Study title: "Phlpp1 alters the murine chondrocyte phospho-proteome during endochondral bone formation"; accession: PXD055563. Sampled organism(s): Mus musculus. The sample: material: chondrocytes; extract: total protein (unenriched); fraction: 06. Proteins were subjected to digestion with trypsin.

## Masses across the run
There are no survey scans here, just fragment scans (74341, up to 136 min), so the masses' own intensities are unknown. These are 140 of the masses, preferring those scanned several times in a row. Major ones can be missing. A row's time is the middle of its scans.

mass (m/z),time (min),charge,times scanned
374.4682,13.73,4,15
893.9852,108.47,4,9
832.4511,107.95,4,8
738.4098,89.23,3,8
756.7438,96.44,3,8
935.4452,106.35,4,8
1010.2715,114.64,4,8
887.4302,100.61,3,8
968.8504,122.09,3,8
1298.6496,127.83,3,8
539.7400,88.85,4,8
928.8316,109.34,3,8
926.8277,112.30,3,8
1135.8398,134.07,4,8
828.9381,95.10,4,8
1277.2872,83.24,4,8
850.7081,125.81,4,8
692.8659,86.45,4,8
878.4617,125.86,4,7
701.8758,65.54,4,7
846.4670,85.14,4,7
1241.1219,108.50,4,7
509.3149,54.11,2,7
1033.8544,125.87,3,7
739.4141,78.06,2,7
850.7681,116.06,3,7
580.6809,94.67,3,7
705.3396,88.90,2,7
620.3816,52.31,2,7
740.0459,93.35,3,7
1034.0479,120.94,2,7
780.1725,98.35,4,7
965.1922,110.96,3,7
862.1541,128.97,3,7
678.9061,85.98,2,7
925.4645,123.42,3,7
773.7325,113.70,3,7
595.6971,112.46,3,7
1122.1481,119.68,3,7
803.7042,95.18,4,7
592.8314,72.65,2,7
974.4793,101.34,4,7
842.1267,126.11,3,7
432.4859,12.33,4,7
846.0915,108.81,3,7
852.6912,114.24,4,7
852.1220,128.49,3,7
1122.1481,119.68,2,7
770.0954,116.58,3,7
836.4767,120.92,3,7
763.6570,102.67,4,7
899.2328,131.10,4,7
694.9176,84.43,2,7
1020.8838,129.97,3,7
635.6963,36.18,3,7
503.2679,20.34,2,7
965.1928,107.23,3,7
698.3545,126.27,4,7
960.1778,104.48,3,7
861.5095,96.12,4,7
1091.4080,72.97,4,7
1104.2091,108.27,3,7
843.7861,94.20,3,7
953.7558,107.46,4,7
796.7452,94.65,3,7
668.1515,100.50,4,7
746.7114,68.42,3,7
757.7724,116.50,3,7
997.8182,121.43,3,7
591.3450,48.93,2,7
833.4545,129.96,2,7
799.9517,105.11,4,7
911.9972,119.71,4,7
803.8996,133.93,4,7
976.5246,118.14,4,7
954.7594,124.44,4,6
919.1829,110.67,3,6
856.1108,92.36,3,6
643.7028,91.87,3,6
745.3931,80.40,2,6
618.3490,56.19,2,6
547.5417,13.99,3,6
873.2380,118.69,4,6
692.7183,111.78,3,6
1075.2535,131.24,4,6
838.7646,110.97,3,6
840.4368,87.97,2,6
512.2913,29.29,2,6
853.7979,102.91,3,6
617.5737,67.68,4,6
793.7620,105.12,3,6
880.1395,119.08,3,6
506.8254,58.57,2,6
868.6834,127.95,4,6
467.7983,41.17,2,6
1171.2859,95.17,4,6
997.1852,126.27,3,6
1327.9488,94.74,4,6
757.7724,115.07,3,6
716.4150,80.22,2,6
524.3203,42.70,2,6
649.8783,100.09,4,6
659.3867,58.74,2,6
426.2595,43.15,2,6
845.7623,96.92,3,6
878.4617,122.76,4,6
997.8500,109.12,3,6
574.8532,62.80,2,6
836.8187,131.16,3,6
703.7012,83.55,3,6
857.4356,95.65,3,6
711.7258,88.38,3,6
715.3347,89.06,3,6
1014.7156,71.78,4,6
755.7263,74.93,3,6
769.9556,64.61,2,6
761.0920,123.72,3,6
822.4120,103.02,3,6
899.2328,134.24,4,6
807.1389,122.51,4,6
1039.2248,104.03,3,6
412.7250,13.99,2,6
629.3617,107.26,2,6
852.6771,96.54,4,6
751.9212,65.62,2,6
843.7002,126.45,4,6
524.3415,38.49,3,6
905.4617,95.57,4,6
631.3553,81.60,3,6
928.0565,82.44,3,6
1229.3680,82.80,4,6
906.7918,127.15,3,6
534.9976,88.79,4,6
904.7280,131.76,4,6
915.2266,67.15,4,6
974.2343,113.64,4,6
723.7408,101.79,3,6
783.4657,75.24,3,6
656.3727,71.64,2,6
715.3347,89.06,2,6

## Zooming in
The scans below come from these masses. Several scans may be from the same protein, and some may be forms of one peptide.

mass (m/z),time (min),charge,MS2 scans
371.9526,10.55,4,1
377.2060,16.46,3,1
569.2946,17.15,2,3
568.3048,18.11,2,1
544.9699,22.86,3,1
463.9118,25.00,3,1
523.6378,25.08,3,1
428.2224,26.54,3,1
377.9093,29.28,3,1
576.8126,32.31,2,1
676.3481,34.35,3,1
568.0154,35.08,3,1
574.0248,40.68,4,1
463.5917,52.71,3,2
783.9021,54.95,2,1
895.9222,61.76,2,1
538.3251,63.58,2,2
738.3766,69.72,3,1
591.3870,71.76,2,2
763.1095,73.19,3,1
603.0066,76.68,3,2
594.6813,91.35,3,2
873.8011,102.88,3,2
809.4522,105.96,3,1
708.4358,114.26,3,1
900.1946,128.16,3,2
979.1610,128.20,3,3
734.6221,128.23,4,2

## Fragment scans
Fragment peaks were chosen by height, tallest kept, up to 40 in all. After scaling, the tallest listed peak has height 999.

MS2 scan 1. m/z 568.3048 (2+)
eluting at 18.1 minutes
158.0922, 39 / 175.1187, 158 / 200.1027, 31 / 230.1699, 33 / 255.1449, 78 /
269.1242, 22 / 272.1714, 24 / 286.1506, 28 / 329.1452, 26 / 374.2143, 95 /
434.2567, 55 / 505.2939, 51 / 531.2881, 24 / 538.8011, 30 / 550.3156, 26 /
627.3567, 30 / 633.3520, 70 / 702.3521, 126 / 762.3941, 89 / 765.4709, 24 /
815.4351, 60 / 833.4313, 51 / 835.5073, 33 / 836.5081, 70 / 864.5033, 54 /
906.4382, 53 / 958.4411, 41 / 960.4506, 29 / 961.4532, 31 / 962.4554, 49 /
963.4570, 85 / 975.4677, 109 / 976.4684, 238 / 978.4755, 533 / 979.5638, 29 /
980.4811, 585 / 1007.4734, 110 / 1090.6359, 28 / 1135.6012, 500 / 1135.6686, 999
Peaks accounted for: 158.0922 [y1-NH3], 175.1187 [y1], 286.1506 [y2-NH3], 374.2143 [y3], 434.2567 [b1], 505.2939 [b2], 633.3520 [b3], 702.3521 [y6], 762.3941 [b4], 833.4313 [b5], 1135.6012 [precursor]
Candidate: (+304.21)-EAQEAQR
Certainty: confident

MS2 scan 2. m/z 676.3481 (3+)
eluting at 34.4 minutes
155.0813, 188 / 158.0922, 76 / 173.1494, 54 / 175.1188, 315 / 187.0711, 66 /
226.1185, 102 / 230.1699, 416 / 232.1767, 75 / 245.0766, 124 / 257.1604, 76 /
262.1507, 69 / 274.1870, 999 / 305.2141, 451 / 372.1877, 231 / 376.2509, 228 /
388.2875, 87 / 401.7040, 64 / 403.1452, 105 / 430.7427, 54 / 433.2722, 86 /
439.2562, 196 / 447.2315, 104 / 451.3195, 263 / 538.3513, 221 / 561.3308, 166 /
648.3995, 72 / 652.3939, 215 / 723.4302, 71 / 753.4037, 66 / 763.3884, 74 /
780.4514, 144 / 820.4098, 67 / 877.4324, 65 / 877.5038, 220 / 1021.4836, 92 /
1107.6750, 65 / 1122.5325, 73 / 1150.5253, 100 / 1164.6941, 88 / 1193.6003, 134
Peaks accounted for: 226.1185 [int(PGA)], 305.2141 [cleaved tag], 376.2509 [b1], 430.7427 [y6-NH3++], 433.2722 [b2], 439.2562 [y6++], 451.3195 [y1], 538.3513 [y2], 561.3308 [b3], 652.3939 [y3], 723.4302 [y4], 763.3884 [b5], 780.4514 [y5], 820.4098 [b6], 877.4324 [b7], 877.5038 [y6], 1021.4836 [b9], 1122.5325 [a10], 1150.5253 [b10]
Candidate: (+304.21)-AGQDSGGSGEPGANSK(+304.21)
Certainty: confident

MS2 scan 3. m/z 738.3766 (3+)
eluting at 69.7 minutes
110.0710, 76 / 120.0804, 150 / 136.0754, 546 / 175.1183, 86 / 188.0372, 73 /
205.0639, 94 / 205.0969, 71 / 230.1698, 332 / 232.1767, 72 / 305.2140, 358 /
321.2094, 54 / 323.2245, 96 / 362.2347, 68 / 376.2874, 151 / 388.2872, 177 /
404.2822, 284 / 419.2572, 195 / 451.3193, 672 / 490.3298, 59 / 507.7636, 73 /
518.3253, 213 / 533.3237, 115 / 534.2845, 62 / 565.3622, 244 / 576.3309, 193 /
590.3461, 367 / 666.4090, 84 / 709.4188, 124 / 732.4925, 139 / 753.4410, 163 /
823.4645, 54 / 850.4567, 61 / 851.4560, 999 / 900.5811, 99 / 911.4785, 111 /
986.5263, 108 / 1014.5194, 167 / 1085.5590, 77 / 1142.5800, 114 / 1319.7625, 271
Peaks accounted for: 120.0804 [F immonium], 136.0754 [Y immonium], 205.0639 [int(GM(+15.99))], 205.0969 [int(GF)], 305.2140 [cleaved tag], 376.2874 [a1], 404.2822 [b1], 451.3193 [y1], 533.3237 [b2], 565.3622 [y2], 590.3461 [b3], 666.4090 [y3], 753.4410 [y4], 823.4645 [a5], 850.4567 [y5-NH3], 851.4560 [b5], 986.5263 [a6], 1014.5194 [b6], 1085.5590 [b7], 1142.5800 [b8]
Candidate: (+304.21)-VEGFNYAGM(+15.99)GNSTNK(+304.21)
Certainty: confident

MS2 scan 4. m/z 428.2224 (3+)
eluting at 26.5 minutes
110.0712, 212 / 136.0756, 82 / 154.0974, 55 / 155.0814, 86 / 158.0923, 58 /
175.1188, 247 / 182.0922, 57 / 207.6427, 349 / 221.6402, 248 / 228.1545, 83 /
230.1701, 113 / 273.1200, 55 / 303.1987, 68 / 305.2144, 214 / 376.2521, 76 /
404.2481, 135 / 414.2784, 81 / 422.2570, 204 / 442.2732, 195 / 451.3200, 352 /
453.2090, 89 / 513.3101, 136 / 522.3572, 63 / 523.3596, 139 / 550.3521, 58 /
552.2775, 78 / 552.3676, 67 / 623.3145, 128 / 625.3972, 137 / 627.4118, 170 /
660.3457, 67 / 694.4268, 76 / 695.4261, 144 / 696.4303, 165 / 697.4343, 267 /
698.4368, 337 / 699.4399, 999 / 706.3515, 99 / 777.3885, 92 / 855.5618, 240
Peaks accounted for: 110.0712 [H immonium], 136.0756 [Y immonium], 158.0923 [y1-NH3], 175.1188 [y1], 221.6402 [b1++], 273.1200 [y2-NH3], 305.2144 [cleaved tag], 414.2784 [a1], 442.2732 [b1], 453.2090 [y3], 513.3101 [b2], 552.2775 [y4], 623.3145 [y5], 660.3457 [b3], 706.3515 [y6-CH4SO], 777.3885 [y7-CH4SO]
Candidate: (+304.21)-HAM(+15.99)AVYDR
Certainty: confident

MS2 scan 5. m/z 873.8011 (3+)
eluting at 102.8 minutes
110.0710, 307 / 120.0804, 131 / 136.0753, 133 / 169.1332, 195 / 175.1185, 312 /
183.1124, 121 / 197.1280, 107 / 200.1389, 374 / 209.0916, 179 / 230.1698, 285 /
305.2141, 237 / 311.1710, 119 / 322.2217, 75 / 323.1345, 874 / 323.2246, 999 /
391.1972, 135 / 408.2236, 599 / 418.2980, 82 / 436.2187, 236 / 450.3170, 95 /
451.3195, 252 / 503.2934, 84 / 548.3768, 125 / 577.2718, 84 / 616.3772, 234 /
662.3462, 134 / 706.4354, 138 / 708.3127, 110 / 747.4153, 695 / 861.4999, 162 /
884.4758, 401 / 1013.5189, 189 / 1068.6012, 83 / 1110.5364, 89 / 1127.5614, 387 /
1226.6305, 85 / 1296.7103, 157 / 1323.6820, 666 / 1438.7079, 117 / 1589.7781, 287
Peaks accounted for: 110.0710 [H immonium], 175.1185 [y1], 305.2141 [cleaved tag], 311.1710 [int(PVN)], 503.2934 [y4], 577.2718 [int(PVNEH)], 616.3772 [y5], 662.3462 [y11++], 708.3127 [int(PVNEHM)], 747.4153 [y6], 884.4758 [y7], 1013.5189 [y8], 1068.6012 [b7], 1110.5364 [y9-NH3], 1127.5614 [y9], 1226.6305 [y10], 1296.7103 [b9], 1323.6820 [y11], 1438.7079 [y12]
Candidate: (+304.21)-QPN(-17.03)IISQLDPVNEHMLNTIR
Certainty: doubtful
Other possibilities: (+304.21)-QPNIISQ(-17.03)LDPVNEHMLNTIR, doubtful; (+304.21)-Q(-17.03)PNIISQLDPVNEHMLNTIR, doubtful

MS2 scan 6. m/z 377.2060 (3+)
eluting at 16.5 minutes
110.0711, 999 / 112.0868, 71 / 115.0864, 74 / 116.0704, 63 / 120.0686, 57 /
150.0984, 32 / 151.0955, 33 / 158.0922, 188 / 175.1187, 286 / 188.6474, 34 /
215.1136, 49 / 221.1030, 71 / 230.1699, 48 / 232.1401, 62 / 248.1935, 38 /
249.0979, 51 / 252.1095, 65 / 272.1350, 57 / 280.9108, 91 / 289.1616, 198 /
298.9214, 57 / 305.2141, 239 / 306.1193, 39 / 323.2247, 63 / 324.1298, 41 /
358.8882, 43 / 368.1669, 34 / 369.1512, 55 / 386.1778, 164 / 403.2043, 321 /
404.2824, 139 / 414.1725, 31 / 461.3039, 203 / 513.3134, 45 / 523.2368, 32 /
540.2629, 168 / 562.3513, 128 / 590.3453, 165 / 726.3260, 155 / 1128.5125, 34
Peaks accounted for: 110.0711 [H immonium], 112.0868 [R-NH3 immonium], 158.0922 [y1-NH3], 175.1187 [y1], 215.1136 [y2-NH3], 232.1401 [y2], 252.1095 [int(HN)], 272.1350 [y3-NH3], 289.1616 [y3], 305.2141 [cleaved tag], 306.1193 [int(GEH-H2O)], 324.1298 [int(GEH)], 386.1778 [y4-NH3], 403.2043 [y4], 404.2824 [b1], 461.3039 [b2], 523.2368 [y5-NH3], 540.2629 [y5], 562.3513 [a3], 590.3453 [b3], 726.3260 [y7]
Candidate: (+304.21)-VGEHNGGR
Certainty: confident

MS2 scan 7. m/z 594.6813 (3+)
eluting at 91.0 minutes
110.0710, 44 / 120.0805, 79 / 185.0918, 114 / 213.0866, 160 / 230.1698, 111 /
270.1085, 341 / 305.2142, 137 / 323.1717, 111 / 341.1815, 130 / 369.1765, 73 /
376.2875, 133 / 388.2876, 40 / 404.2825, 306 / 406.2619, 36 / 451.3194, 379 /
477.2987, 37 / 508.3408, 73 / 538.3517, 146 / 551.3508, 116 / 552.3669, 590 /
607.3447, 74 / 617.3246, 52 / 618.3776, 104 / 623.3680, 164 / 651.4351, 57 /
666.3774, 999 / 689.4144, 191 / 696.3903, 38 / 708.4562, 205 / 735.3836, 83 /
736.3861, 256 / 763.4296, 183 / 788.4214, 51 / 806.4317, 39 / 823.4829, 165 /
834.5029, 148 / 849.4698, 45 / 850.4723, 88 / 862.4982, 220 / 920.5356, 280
Peaks accounted for: 120.0805 [F immonium], 185.0918 [int(DP-CO)], 213.0866 [int(DP)], 270.1085 [int(PDG)], 305.2142 [cleaved tag], 369.1765 [int(VPDG)], 376.2875 [a1], 404.2825 [b1], 451.3194 [y1], 551.3508 [b2], 552.3669 [y2], 607.3447 [y9-H2O++], 651.4351 [y3], 666.3774 [b3], 708.4562 [y4], 763.4296 [b4], 823.4829 [y5], 834.5029 [a5], 862.4982 [b5], 920.5356 [y6]
Candidate: (+304.21)-VFDPVPDGVTK(+304.21)
Certainty: confident

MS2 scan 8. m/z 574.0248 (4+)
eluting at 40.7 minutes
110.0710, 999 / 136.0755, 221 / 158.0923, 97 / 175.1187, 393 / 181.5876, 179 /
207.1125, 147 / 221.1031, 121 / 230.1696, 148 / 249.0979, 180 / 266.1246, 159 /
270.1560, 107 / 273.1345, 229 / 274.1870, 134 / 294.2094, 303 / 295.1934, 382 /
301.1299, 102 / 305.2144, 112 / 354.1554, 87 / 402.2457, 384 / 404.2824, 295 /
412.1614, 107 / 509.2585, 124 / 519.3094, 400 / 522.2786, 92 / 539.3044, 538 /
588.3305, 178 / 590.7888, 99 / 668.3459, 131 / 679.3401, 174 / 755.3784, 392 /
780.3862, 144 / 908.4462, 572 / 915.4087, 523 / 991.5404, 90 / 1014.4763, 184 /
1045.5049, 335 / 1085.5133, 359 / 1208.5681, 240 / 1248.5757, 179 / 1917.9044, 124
Peaks accounted for: 110.0710 [H immonium], 136.0755 [Y immonium], 158.0923 [y1-NH3], 175.1187 [y1], 266.1246 [int(QH)], 270.1560 [y4++], 273.1345 [int(HY-CO)], 274.1870 [y2], 301.1299 [int(HY)], 305.2144 [cleaved tag], 402.2457 [y3], 404.2824 [b1], 519.3094 [b2], 522.2786 [y4-NH3], 539.3044 [y4], 668.3459 [y5], 679.3401 [b3], 755.3784 [y6], 780.3862 [b4], 908.4462 [b5], 915.4087 [y7], 1014.4763 [y8], 1045.5049 [b6], 1085.5133 [y9], 1208.5681 [b7], 1248.5757 [y10]
Candidate: (+304.21)-VDC(+57.02)TQHYAVC(+57.02)SEHQVR
Certainty: confident

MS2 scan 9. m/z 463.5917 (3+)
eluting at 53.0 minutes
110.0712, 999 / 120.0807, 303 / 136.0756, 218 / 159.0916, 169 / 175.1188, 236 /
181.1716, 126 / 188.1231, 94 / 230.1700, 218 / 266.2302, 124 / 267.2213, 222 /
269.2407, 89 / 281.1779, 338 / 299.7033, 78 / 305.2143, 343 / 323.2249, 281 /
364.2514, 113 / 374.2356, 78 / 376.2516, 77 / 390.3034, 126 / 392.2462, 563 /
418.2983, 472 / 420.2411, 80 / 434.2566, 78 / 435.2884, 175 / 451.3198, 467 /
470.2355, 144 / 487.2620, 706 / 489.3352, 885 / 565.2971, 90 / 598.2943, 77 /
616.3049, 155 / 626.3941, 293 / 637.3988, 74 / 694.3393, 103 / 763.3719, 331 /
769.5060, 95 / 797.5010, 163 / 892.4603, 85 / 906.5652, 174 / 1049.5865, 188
Peaks accounted for: 110.0712 [H immonium], 120.0807 [F immonium], 175.1188 [y1], 305.2143 [cleaved tag], 390.3034 [a1], 418.2983 [b1], 470.2355 [y4-NH3], 487.2620 [y4], 489.3352 [b2], 598.2943 [y5-H2O], 616.3049 [y5], 626.3941 [b3], 763.3719 [y6]
Candidate: (+304.21)-LAHFEPSQR
Certainty: confident

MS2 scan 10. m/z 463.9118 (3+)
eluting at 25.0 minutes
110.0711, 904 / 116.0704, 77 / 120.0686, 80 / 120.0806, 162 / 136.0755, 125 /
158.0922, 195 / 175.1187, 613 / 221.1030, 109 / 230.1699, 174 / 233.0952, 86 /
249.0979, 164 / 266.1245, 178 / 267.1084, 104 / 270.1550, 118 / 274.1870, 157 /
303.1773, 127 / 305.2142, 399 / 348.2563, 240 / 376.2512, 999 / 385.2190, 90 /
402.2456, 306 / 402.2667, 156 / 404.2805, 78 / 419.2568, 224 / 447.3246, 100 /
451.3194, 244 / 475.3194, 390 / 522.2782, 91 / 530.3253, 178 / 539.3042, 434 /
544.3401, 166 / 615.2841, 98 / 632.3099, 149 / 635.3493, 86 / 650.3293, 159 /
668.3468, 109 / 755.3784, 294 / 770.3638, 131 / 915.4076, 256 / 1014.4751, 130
Against scan 8, this peptide measures about 903.36 Da lighter. Recurring here: scan 8's y2, y3, y4, y4++, y5, y6, y7 and y8.
Peaks accounted for: 110.0711 [H immonium], 158.0922 [y1-NH3], 175.1187 [y1], 249.0979 [int(EH-H2O)], 266.1245 [int(HQ)], 267.1084 [int(EH)], 270.1550 [y4++], 274.1870 [y2], 305.2142 [cleaved tag], 348.2563 [a1], 376.2512 [b1], 385.2190 [y3-NH3], 402.2456 [y3], 447.3246 [a2], 475.3194 [b2], 522.2782 [y4-NH3], 539.3042 [y4], 635.3493 [b3], 650.3293 [y5-H2O], 668.3468 [y5], 755.3784 [y6], 915.4076 [y7], 1014.4751 [y8]
Candidate: (+304.21)-AVC(+57.02)SEHQVR
Certainty: confident

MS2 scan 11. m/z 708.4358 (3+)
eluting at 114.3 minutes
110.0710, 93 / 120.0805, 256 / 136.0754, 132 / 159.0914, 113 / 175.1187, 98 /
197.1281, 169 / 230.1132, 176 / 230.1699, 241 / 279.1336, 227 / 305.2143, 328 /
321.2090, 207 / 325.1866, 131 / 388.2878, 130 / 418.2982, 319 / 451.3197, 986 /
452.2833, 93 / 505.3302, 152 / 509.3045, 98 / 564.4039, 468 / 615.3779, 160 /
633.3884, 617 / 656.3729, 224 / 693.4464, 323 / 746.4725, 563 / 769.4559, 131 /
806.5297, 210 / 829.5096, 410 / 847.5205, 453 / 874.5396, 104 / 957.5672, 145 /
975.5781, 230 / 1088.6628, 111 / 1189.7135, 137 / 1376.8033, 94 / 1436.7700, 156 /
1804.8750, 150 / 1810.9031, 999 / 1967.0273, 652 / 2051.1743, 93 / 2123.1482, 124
Peaks accounted for: 230.1132 [int(TQ)], 305.2143 [cleaved tag], 418.2982 [b1], 451.3197 [y1], 505.3302 [b2], 564.4039 [y2], 615.3779 [b3-H2O], 633.3884 [b3], 693.4464 [y3], 746.4725 [b4], 806.5297 [y4], 829.5096 [b5-H2O], 847.5205 [b5], 957.5672 [b6-H2O], 975.5781 [b6], 1088.6628 [b7], 1189.7135 [b8]
Candidate: (+304.21)-ISQLTQLTQLELK(+304.21)
Certainty: confident

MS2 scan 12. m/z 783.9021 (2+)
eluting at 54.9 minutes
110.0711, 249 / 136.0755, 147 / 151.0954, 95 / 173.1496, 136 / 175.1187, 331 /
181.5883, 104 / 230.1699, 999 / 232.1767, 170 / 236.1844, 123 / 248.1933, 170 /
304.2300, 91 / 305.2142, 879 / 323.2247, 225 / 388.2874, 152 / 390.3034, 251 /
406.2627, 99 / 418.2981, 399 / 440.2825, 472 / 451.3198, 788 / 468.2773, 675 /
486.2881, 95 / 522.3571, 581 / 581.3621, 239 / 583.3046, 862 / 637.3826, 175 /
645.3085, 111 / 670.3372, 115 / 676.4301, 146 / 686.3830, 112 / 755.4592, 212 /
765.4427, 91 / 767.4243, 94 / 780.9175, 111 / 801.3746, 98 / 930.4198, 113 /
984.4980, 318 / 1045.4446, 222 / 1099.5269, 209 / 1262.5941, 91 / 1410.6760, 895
Peaks accounted for: 136.0755 [Y immonium], 305.2142 [cleaved tag], 440.2825 [a1], 451.3198 [y1], 468.2773 [b1], 522.3571 [y2], 583.3046 [b2], 637.3826 [y3], 670.3372 [b3], 801.3746 [b4], 930.4198 [b5], 984.4980 [y6], 1045.4446 [b6], 1099.5269 [y7]
Candidate: (+304.21)-YN(+0.98)SMEDAK(+304.21)
Certainty: confident

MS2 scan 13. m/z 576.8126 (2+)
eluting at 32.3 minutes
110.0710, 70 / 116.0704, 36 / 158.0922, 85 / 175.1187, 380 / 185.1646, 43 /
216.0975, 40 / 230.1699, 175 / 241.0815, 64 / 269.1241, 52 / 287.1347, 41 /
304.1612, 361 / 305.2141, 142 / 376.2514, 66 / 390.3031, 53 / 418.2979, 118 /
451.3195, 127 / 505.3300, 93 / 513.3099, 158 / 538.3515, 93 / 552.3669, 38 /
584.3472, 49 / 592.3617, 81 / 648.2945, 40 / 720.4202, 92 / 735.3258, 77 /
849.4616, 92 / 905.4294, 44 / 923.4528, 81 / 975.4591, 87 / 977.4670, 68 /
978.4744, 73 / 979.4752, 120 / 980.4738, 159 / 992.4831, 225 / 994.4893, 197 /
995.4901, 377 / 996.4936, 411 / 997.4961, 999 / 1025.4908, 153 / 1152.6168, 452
Peaks accounted for: 158.0922 [y1-NH3], 175.1187 [y1], 287.1347 [y2-NH3], 304.1612 [y2], 305.2141 [cleaved tag], 390.3031 [a1], 418.2979 [b1], 505.3300 [b2], 592.3617 [b3], 648.2945 [y5], 720.4202 [b4], 735.3258 [y6], 849.4616 [b5], 1152.6168 [precursor]
Candidate: (+304.21)-LSSQEER
Certainty: confident

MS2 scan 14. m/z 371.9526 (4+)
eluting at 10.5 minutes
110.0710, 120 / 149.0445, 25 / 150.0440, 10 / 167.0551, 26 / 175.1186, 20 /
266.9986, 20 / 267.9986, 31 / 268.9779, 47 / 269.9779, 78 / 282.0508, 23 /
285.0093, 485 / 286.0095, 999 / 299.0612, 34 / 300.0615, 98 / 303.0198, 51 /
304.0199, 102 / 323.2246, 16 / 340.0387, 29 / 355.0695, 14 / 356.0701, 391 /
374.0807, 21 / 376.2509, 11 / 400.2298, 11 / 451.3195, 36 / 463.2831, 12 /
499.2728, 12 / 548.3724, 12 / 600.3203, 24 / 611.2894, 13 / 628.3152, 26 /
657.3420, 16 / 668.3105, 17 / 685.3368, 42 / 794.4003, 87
Peaks accounted for: 110.0710 [H immonium], 451.3195 [y1], 499.2728 [b4], 548.3724 [y2], 600.3203 [a5], 611.2894 [b5-NH3], 628.3152 [b5], 657.3420 [a6], 668.3105 [b6-NH3], 685.3368 [b6]
Candidate: RRGEEGHDPK(+304.21)
Certainty: fairly confident

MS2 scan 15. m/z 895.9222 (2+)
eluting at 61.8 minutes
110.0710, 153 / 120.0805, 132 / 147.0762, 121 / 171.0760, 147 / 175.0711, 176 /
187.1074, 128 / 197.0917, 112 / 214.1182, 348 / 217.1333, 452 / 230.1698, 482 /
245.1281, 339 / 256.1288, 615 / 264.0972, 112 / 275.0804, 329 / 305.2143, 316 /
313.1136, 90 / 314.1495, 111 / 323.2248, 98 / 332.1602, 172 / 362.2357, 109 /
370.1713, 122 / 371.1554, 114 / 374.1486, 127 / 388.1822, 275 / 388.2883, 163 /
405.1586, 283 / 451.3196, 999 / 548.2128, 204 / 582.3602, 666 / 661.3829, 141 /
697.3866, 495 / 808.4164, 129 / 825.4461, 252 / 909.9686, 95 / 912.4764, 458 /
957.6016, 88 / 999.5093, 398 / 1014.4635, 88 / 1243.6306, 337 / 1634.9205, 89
Peaks accounted for: 120.0805 [F immonium], 147.0762 [a2], 175.0711 [b2], 187.1074 [int(SV)], 214.1182 [int(VN)], 217.1333 [int(PF-CO)], 245.1281 [int(PF)], 256.1288 [b3-H2O], 275.0804 [int(NC(+57.02))], 305.2143 [cleaved tag], 314.1495 [int(PFS-H2O)], 332.1602 [int(PFS)], 370.1713 [b4-H2O], 371.1554 [b4-NH3], 374.1486 [int(VNC(+57.02))], 388.1822 [b4], 405.1586 [int(C(+57.02)PF)], 451.3196 [y1], 548.2128 [b5], 582.3602 [y2], 697.3866 [y3], 808.4164 [y4-NH3], 825.4461 [y4], 912.4764 [y5], 999.5093 [y6], 1243.6306 [y8]
Candidate: SSVNC(+57.02)PFSSQDMK(+304.21)
Certainty: confident

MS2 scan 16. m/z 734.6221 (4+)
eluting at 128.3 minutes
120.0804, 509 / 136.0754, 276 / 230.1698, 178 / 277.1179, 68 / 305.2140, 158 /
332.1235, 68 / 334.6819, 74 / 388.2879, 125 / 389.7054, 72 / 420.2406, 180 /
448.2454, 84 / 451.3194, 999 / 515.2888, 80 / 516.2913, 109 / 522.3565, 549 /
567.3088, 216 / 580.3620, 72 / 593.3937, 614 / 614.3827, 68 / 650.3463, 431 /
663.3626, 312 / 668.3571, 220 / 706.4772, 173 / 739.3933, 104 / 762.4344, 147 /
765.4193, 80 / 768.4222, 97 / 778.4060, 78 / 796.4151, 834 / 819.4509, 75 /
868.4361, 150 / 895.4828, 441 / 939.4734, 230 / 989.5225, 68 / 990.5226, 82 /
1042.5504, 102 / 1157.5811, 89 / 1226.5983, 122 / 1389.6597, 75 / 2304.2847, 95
Peaks accounted for: 120.0804 [F immonium], 136.0754 [Y immonium], 277.1179 [int(FE)], 305.2140 [cleaved tag], 420.2406 [b1], 451.3194 [y1], 522.3565 [y2], 567.3088 [b2], 593.3937 [y3], 650.3463 [b3-H2O], 668.3571 [b3], 706.4772 [y4], 768.4222 [a4], 778.4060 [b4-H2O], 796.4151 [b4], 895.4828 [b5], 1042.5504 [b6], 1157.5811 [b7], 1226.5983 [b8-H2O], 1389.6597 [b9-H2O]
Candidate: (+304.21)-DFTQVFDSYAQFEESMIAAK(+304.21)
Certainty: confident

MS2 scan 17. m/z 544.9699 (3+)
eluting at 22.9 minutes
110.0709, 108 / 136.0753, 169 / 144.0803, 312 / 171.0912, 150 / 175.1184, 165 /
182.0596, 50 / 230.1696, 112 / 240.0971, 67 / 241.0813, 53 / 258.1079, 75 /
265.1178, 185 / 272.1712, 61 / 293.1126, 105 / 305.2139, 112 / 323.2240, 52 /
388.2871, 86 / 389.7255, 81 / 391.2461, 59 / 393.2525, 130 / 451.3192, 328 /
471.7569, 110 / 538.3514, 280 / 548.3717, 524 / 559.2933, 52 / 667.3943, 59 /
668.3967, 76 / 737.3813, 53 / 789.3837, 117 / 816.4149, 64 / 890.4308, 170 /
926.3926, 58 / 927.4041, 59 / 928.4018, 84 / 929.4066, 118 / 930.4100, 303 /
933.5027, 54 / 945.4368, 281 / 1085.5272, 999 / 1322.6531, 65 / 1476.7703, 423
Peaks accounted for: 110.0709 [H immonium], 305.2139 [cleaved tag], 451.3192 [y1], 548.3717 [y2], 816.4149 [b5-NH3], 1085.5272 [b7]
Candidate: (+304.21)-RGEEGHDPK(+304.21)
Certainty: fairly confident

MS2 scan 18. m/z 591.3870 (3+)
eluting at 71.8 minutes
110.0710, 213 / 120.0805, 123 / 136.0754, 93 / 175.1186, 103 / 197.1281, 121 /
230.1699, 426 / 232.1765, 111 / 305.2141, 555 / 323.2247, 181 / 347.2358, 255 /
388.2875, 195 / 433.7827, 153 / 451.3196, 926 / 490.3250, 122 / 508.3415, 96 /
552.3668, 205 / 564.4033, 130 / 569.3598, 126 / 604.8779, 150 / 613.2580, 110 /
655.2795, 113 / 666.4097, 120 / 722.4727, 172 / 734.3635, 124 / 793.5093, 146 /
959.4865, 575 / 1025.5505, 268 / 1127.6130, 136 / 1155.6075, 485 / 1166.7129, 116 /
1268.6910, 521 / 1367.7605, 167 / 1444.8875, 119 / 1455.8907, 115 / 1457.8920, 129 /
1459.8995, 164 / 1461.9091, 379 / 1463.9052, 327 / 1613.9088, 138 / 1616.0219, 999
Peaks accounted for: 305.2141 [cleaved tag], 433.7827 [b2++], 451.3196 [y1], 490.3250 [b3++], 564.4033 [y2], 604.8779 [b5++], 793.5093 [y4]
Candidate: (+304.21)-K(+304.21)ELTQIK(+304.21)
Certainty: tentative

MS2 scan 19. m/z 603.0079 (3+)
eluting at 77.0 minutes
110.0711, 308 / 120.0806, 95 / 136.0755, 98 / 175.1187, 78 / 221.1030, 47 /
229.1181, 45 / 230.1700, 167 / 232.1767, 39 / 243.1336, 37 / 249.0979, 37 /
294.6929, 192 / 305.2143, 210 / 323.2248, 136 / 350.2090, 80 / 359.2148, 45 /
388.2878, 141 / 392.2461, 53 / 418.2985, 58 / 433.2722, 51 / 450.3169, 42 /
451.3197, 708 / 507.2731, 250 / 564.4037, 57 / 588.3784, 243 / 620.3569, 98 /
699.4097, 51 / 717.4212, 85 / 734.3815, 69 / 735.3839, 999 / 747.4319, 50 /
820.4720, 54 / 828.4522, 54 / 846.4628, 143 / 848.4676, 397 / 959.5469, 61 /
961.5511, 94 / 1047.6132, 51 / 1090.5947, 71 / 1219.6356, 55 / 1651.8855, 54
Peaks accounted for: 110.0711 [H immonium], 229.1181 [int(DI)], 243.1336 [int(LE)], 294.6929 [y2++], 305.2143 [cleaved tag], 350.2090 [y3-H2O++], 359.2148 [y3++], 392.2461 [b1], 451.3197 [y1], 507.2731 [b2], 588.3784 [y2], 620.3569 [b3], 699.4097 [y3-H2O], 717.4212 [y3], 735.3839 [b4], 820.4720 [a5], 828.4522 [y4-H2O], 846.4628 [y4], 848.4676 [b5], 959.5469 [y5], 961.5511 [b6], 1090.5947 [b7], 1219.6356 [b8]
Candidate: (+304.21)-SDIDLLEEHK(+304.21)
Certainty: confident

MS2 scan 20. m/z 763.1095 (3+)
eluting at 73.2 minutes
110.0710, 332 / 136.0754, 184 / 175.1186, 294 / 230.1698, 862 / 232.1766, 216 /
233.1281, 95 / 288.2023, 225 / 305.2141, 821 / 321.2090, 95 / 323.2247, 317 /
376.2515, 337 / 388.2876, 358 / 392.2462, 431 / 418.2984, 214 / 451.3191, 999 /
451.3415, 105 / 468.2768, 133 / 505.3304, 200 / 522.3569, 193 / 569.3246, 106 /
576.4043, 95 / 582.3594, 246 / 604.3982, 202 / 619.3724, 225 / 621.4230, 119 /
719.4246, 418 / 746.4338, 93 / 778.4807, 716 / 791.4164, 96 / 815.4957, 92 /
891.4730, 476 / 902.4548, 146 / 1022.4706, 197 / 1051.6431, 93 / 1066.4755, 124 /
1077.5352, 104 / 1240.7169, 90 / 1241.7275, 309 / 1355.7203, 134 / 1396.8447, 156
Peaks accounted for: 305.2141 [cleaved tag], 392.2462 [b1], 451.3191 [y1], 505.3304 [b2], 576.4043 [a3], 582.3594 [y2], 604.3982 [b3], 619.3724 [int(GEK(+304.21))], 719.4246 [b4], 778.4807 [y4], 891.4730 [b6], 1077.5352 [b8], 1396.8447 [y7]
Candidate: (+304.21)-SLVDGN(+0.98)GEK(+304.21)PVMK(+304.21)
Certainty: fairly confident

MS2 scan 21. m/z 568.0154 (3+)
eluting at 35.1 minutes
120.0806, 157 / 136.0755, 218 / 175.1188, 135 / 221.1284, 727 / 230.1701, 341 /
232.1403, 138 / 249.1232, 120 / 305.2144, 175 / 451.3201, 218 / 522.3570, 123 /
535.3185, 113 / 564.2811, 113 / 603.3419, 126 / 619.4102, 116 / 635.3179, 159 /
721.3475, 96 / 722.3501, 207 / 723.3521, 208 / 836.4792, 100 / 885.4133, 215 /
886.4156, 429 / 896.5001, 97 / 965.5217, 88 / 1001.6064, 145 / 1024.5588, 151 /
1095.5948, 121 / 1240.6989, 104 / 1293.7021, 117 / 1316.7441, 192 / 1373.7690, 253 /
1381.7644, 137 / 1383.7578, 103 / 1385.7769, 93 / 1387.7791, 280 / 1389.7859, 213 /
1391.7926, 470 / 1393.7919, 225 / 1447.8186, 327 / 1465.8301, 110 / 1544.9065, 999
Peaks accounted for: 305.2144 [cleaved tag], 451.3201 [y1], 522.3570 [y2], 836.4792 [y5], 965.5217 [y6]
Candidate: (+304.21)-K(+304.21)EGEQAK(+304.21)
Certainty: fairly confident

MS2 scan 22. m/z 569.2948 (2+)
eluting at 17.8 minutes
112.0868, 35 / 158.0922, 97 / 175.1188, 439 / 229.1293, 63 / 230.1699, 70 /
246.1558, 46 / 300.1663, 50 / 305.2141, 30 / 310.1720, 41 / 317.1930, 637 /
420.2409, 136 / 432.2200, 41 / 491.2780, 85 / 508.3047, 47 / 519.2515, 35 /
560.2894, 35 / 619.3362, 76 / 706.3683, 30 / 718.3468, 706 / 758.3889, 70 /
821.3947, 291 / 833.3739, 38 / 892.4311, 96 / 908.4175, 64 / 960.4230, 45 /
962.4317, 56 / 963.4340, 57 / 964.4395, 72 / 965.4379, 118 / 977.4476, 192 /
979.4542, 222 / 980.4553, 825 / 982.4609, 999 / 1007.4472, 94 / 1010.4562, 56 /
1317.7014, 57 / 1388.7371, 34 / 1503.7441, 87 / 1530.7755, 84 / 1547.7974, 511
Peaks accounted for: 112.0868 [R-NH3 immonium], 158.0922 [y1-NH3], 175.1188 [y1], 229.1293 [y2-NH3], 246.1558 [y2], 300.1663 [y3-NH3], 305.2141 [cleaved tag], 317.1930 [y3], 420.2409 [b1], 432.2200 [y4], 491.2780 [b2], 519.2515 [y5], 560.2894 [precursor-H2O++], 619.3362 [b3], 706.3683 [b4], 718.3468 [y7], 821.3947 [b5], 892.4311 [b6]
Candidate: (+304.21)-DAQSN(+0.98)AAR
Certainty: confident

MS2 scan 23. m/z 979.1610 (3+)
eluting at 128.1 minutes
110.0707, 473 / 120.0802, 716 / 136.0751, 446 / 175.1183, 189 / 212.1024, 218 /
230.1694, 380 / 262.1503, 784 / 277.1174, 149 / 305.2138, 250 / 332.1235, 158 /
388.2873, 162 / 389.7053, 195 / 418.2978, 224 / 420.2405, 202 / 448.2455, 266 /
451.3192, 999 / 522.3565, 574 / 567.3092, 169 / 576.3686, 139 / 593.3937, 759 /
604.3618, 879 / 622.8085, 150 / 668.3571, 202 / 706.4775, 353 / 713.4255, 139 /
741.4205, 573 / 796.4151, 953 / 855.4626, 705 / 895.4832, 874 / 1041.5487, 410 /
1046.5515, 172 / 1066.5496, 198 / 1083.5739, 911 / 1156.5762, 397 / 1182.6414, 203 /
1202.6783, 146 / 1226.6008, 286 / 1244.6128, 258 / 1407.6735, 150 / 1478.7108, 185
The same neutral mass as scan 16, in a different charge state and at about the same time. The peaks in common include that scan's b2, b3, b4, b5, y1, y2, y3 and y4.
Peaks accounted for: 120.0802 [F immonium], 136.0751 [Y immonium], 277.1174 [int(FE)], 305.2138 [cleaved tag], 420.2405 [b1], 451.3192 [y1], 522.3565 [y2], 567.3092 [b2], 576.3686 [y3-NH3], 593.3937 [y3], 668.3571 [b3], 706.4775 [y4], 796.4151 [b4], 895.4832 [b5], 1182.6414 [y8], 1226.6008 [b8-H2O], 1244.6128 [b8], 1407.6735 [b9], 1478.7108 [b10]
Candidate: (+304.21)-DFTQVFDSYAQFEESMIAAK(+304.21)
Certainty: confident

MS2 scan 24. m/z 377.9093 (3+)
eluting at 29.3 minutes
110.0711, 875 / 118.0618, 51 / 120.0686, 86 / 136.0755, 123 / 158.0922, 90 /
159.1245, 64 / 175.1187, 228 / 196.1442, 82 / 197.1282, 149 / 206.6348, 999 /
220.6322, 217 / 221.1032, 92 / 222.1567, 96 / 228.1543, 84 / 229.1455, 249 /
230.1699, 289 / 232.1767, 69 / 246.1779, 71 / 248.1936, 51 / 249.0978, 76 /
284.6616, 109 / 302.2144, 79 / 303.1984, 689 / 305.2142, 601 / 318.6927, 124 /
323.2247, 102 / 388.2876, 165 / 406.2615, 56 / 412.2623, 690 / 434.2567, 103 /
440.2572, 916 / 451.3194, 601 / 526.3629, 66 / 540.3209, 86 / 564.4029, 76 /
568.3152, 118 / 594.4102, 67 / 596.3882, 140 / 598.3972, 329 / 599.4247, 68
Peaks accounted for: none
Candidate: not identified

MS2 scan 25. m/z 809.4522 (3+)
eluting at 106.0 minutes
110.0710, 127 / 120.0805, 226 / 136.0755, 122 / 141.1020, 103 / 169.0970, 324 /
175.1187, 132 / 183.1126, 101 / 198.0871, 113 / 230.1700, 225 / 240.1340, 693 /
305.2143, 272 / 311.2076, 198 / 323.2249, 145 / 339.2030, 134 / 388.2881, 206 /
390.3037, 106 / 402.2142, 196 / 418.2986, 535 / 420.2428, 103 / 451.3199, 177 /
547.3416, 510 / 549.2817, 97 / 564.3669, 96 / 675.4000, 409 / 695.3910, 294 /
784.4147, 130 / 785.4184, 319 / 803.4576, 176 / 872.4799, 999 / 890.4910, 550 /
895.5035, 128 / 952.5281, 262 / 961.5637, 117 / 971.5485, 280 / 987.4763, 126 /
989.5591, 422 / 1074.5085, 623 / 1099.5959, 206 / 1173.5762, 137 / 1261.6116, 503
Peaks accounted for: 120.0805 [F immonium], 141.1020 [int(PA-CO)], 169.0970 [int(PA)], 240.1340 [int(PAA)], 305.2143 [cleaved tag], 339.2030 [int(VPAA)], 390.3037 [a1], 418.2986 [b1], 547.3416 [b2], 675.4000 [b3], 695.3910 [y3], 803.4576 [b4], 872.4799 [b5-H2O], 890.4910 [b5], 895.5035 [y5], 952.5281 [y6], 961.5637 [a6], 971.5485 [b6-H2O], 989.5591 [b6], 1099.5959 [y7]
Candidate: (+304.21)-LEQQSVPAAVFGSLK(+304.21)ED
Certainty: confident

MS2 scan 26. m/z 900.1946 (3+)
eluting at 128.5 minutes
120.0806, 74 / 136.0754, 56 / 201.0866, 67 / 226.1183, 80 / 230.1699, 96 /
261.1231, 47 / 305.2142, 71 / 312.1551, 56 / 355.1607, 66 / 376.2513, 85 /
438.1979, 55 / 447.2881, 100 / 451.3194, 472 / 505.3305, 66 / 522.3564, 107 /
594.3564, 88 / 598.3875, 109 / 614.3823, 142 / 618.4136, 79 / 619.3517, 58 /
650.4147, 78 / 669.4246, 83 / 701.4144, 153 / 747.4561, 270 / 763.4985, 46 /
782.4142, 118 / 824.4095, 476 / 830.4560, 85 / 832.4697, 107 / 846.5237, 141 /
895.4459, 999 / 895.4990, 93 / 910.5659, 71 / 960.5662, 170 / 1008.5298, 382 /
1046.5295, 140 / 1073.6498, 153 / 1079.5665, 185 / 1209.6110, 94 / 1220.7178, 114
Peaks accounted for: 120.0806 [F immonium], 305.2142 [cleaved tag], 355.1607 [int(PQE)], 451.3194 [y1], 505.3305 [b2], 522.3564 [y2], 618.4136 [b3], 650.4147 [y3], 747.4561 [b4], 763.4985 [y4], 846.5237 [b5], 910.5659 [y5], 960.5662 [b6], 1073.6498 [b7], 1220.7178 [b8]
Candidate: (+304.21)-SLLEVNLFPQETLFLQAK(+304.21)
Certainty: confident
Likely also present: (+304.21)-AAFDDAIAELDTLSEESYK(+304.21) [z=3] - 447.2881 [b2], 594.3564 [b3], 614.3823 [y2], 701.4144 [y3], 824.4095 [b5], 830.4560 [y4], 895.4459 [b6], 1008.5298 [b7], 1046.5295 [y6], 1079.5665 [b8]

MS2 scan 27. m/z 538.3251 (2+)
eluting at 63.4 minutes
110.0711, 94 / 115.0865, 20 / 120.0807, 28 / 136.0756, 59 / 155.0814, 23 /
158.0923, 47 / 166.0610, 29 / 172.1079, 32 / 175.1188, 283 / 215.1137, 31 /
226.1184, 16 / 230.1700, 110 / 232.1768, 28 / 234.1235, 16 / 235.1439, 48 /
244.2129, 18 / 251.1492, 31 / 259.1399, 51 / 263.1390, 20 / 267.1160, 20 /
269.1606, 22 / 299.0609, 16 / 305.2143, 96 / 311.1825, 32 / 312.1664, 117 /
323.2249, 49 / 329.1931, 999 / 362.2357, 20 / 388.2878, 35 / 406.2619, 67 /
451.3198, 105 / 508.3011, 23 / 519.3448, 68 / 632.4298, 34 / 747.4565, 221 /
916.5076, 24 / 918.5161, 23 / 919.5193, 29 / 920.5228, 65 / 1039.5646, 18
Peaks accounted for: 155.0814 [int(PG)], 158.0923 [y1-NH3], 175.1188 [y1], 215.1137 [y2-NH3], 305.2143 [cleaved tag], 311.1825 [y3-H2O], 312.1664 [y3-NH3], 329.1931 [y3], 406.2619 [b1], 519.3448 [b2], 632.4298 [b3], 747.4565 [b4]
Candidate: (+304.21)-TLLDPGR
Certainty: fairly confident

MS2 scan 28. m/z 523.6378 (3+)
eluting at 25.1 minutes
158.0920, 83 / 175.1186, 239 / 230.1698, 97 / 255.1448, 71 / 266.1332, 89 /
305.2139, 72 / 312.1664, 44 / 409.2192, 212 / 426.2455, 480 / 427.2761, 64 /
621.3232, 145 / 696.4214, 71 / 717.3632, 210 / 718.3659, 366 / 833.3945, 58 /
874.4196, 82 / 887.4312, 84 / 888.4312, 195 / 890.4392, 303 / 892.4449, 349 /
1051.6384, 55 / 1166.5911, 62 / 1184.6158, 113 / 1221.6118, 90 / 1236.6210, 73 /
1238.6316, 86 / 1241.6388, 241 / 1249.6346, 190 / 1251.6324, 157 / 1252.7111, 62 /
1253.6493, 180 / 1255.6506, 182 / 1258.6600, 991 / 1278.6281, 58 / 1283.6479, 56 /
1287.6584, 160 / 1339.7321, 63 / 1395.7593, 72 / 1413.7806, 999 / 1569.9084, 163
Peaks accounted for: 158.0920 [y1-NH3], 175.1186 [y1], 305.2139 [cleaved tag], 717.3632 [y7], 1051.6384 [b4], 1252.7111 [b6]
Candidate: (+304.21)-K(+304.21)DAQSNAAR
Certainty: fairly confident

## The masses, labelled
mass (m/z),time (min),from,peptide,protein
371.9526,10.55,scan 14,RRGEEGHDPK(+304.21),Hnrnpa3
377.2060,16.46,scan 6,(+304.21)-VGEHNGGR,Txndc5
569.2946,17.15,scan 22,(+304.21)-DAQSN(+0.98)AAR,Dhx9
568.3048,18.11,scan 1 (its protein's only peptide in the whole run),(+304.21)-EAQEAQR,Pald1 (rests on one peptide)
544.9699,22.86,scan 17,(+304.21)-RGEEGHDPK(+304.21),Hnrnpa3
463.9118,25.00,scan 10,(+304.21)-AVC(+57.02)SEHQVR,Txndc5
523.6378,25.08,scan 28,(+304.21)-K(+304.21)DAQSNAAR,Dhx9
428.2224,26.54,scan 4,(+304.21)-HAM(+15.99)AVYDR,Xab2
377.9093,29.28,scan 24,unknown,-
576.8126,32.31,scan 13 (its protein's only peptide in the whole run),(+304.21)-LSSQEER,Tprkb (rests on one peptide)
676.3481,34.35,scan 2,(+304.21)-AGQDSGGSGEPGANSK(+304.21),Smpd3
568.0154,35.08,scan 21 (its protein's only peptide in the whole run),(+304.21)-K(+304.21)EGEQAK(+304.21),Lrrc8a (or a close relative) (rests on one peptide)
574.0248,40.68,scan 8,(+304.21)-VDC(+57.02)TQHYAVC(+57.02)SEHQVR,Txndc5
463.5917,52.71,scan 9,(+304.21)-LAHFEPSQR,Dhx9
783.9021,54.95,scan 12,(+304.21)-YN(+0.98)SMEDAK(+304.21),Txndc5
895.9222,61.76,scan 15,SSVNC(+57.02)PFSSQDMK(+304.21),Dhx9
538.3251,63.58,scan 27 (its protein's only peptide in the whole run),(+304.21)-TLLDPGR,Arid1a (rests on one peptide)
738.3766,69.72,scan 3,(+304.21)-VEGFNYAGM(+15.99)GNSTNK(+304.21),Dhx9
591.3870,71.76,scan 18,(+304.21)-K(+304.21)ELTQIK(+304.21) (uncertain),-
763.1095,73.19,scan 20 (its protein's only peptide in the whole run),(+304.21)-SLVDGN(+0.98)GEK(+304.21)PVMK(+304.21),Hells (rests on one peptide)
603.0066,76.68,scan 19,(+304.21)-SDIDLLEEHK(+304.21),Daam1 (or a close relative)
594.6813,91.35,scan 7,(+304.21)-VFDPVPDGVTK(+304.21),Dhx9
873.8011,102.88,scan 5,(+304.21)-QPN(-17.03)IISQLDPVNEHMLNTIR (only a guess),"Dhx9, if the peptide is right"
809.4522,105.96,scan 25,(+304.21)-LEQQSVPAAVFGSLK(+304.21)ED,Xab2
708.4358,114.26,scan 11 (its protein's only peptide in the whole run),(+304.21)-ISQLTQLTQLELK(+304.21),Lrrc8d (rests on one peptide)
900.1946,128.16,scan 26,(+304.21)-SLLEVNLFPQETLFLQAK(+304.21),Faf1
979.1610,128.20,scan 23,(+304.21)-DFTQVFDSYAQFEESMIAAK(+304.21),Xab2
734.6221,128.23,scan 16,(+304.21)-DFTQVFDSYAQFEESMIAAK(+304.21),Xab2

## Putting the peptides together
- Scans 3, 7, 9, 15, 22 and 28: 6 peptides of ATP-dependent RNA helicase A (Dhx9, O70133). These scans cover residues 40-63, 317-325, 700-710 and 1027-1039 of its 1380 residues. Scan 5 may belong here too.
- Scans 4, 16, 23 and 25: 3 peptides of Pre-mRNA-splicing factor SYF1 (Xab2, Q9DCD2). These scans cover residues 291-310, 611-618 and 839-855 of its 855 residues.
- Scans 6, 8, 10 and 12: 4 peptides of Thioredoxin domain-containing protein 5 (Txndc5, Q91W90). These scans cover residues 92-99, 231-246 and 393-400 of its 417 residues.
- Scans 14 and 17: 2 peptides of Heterogeneous nuclear ribonucleoprotein A3 (Hnrnpa3, Q8BG05). These scans cover residues 20-29 of its 379 residues.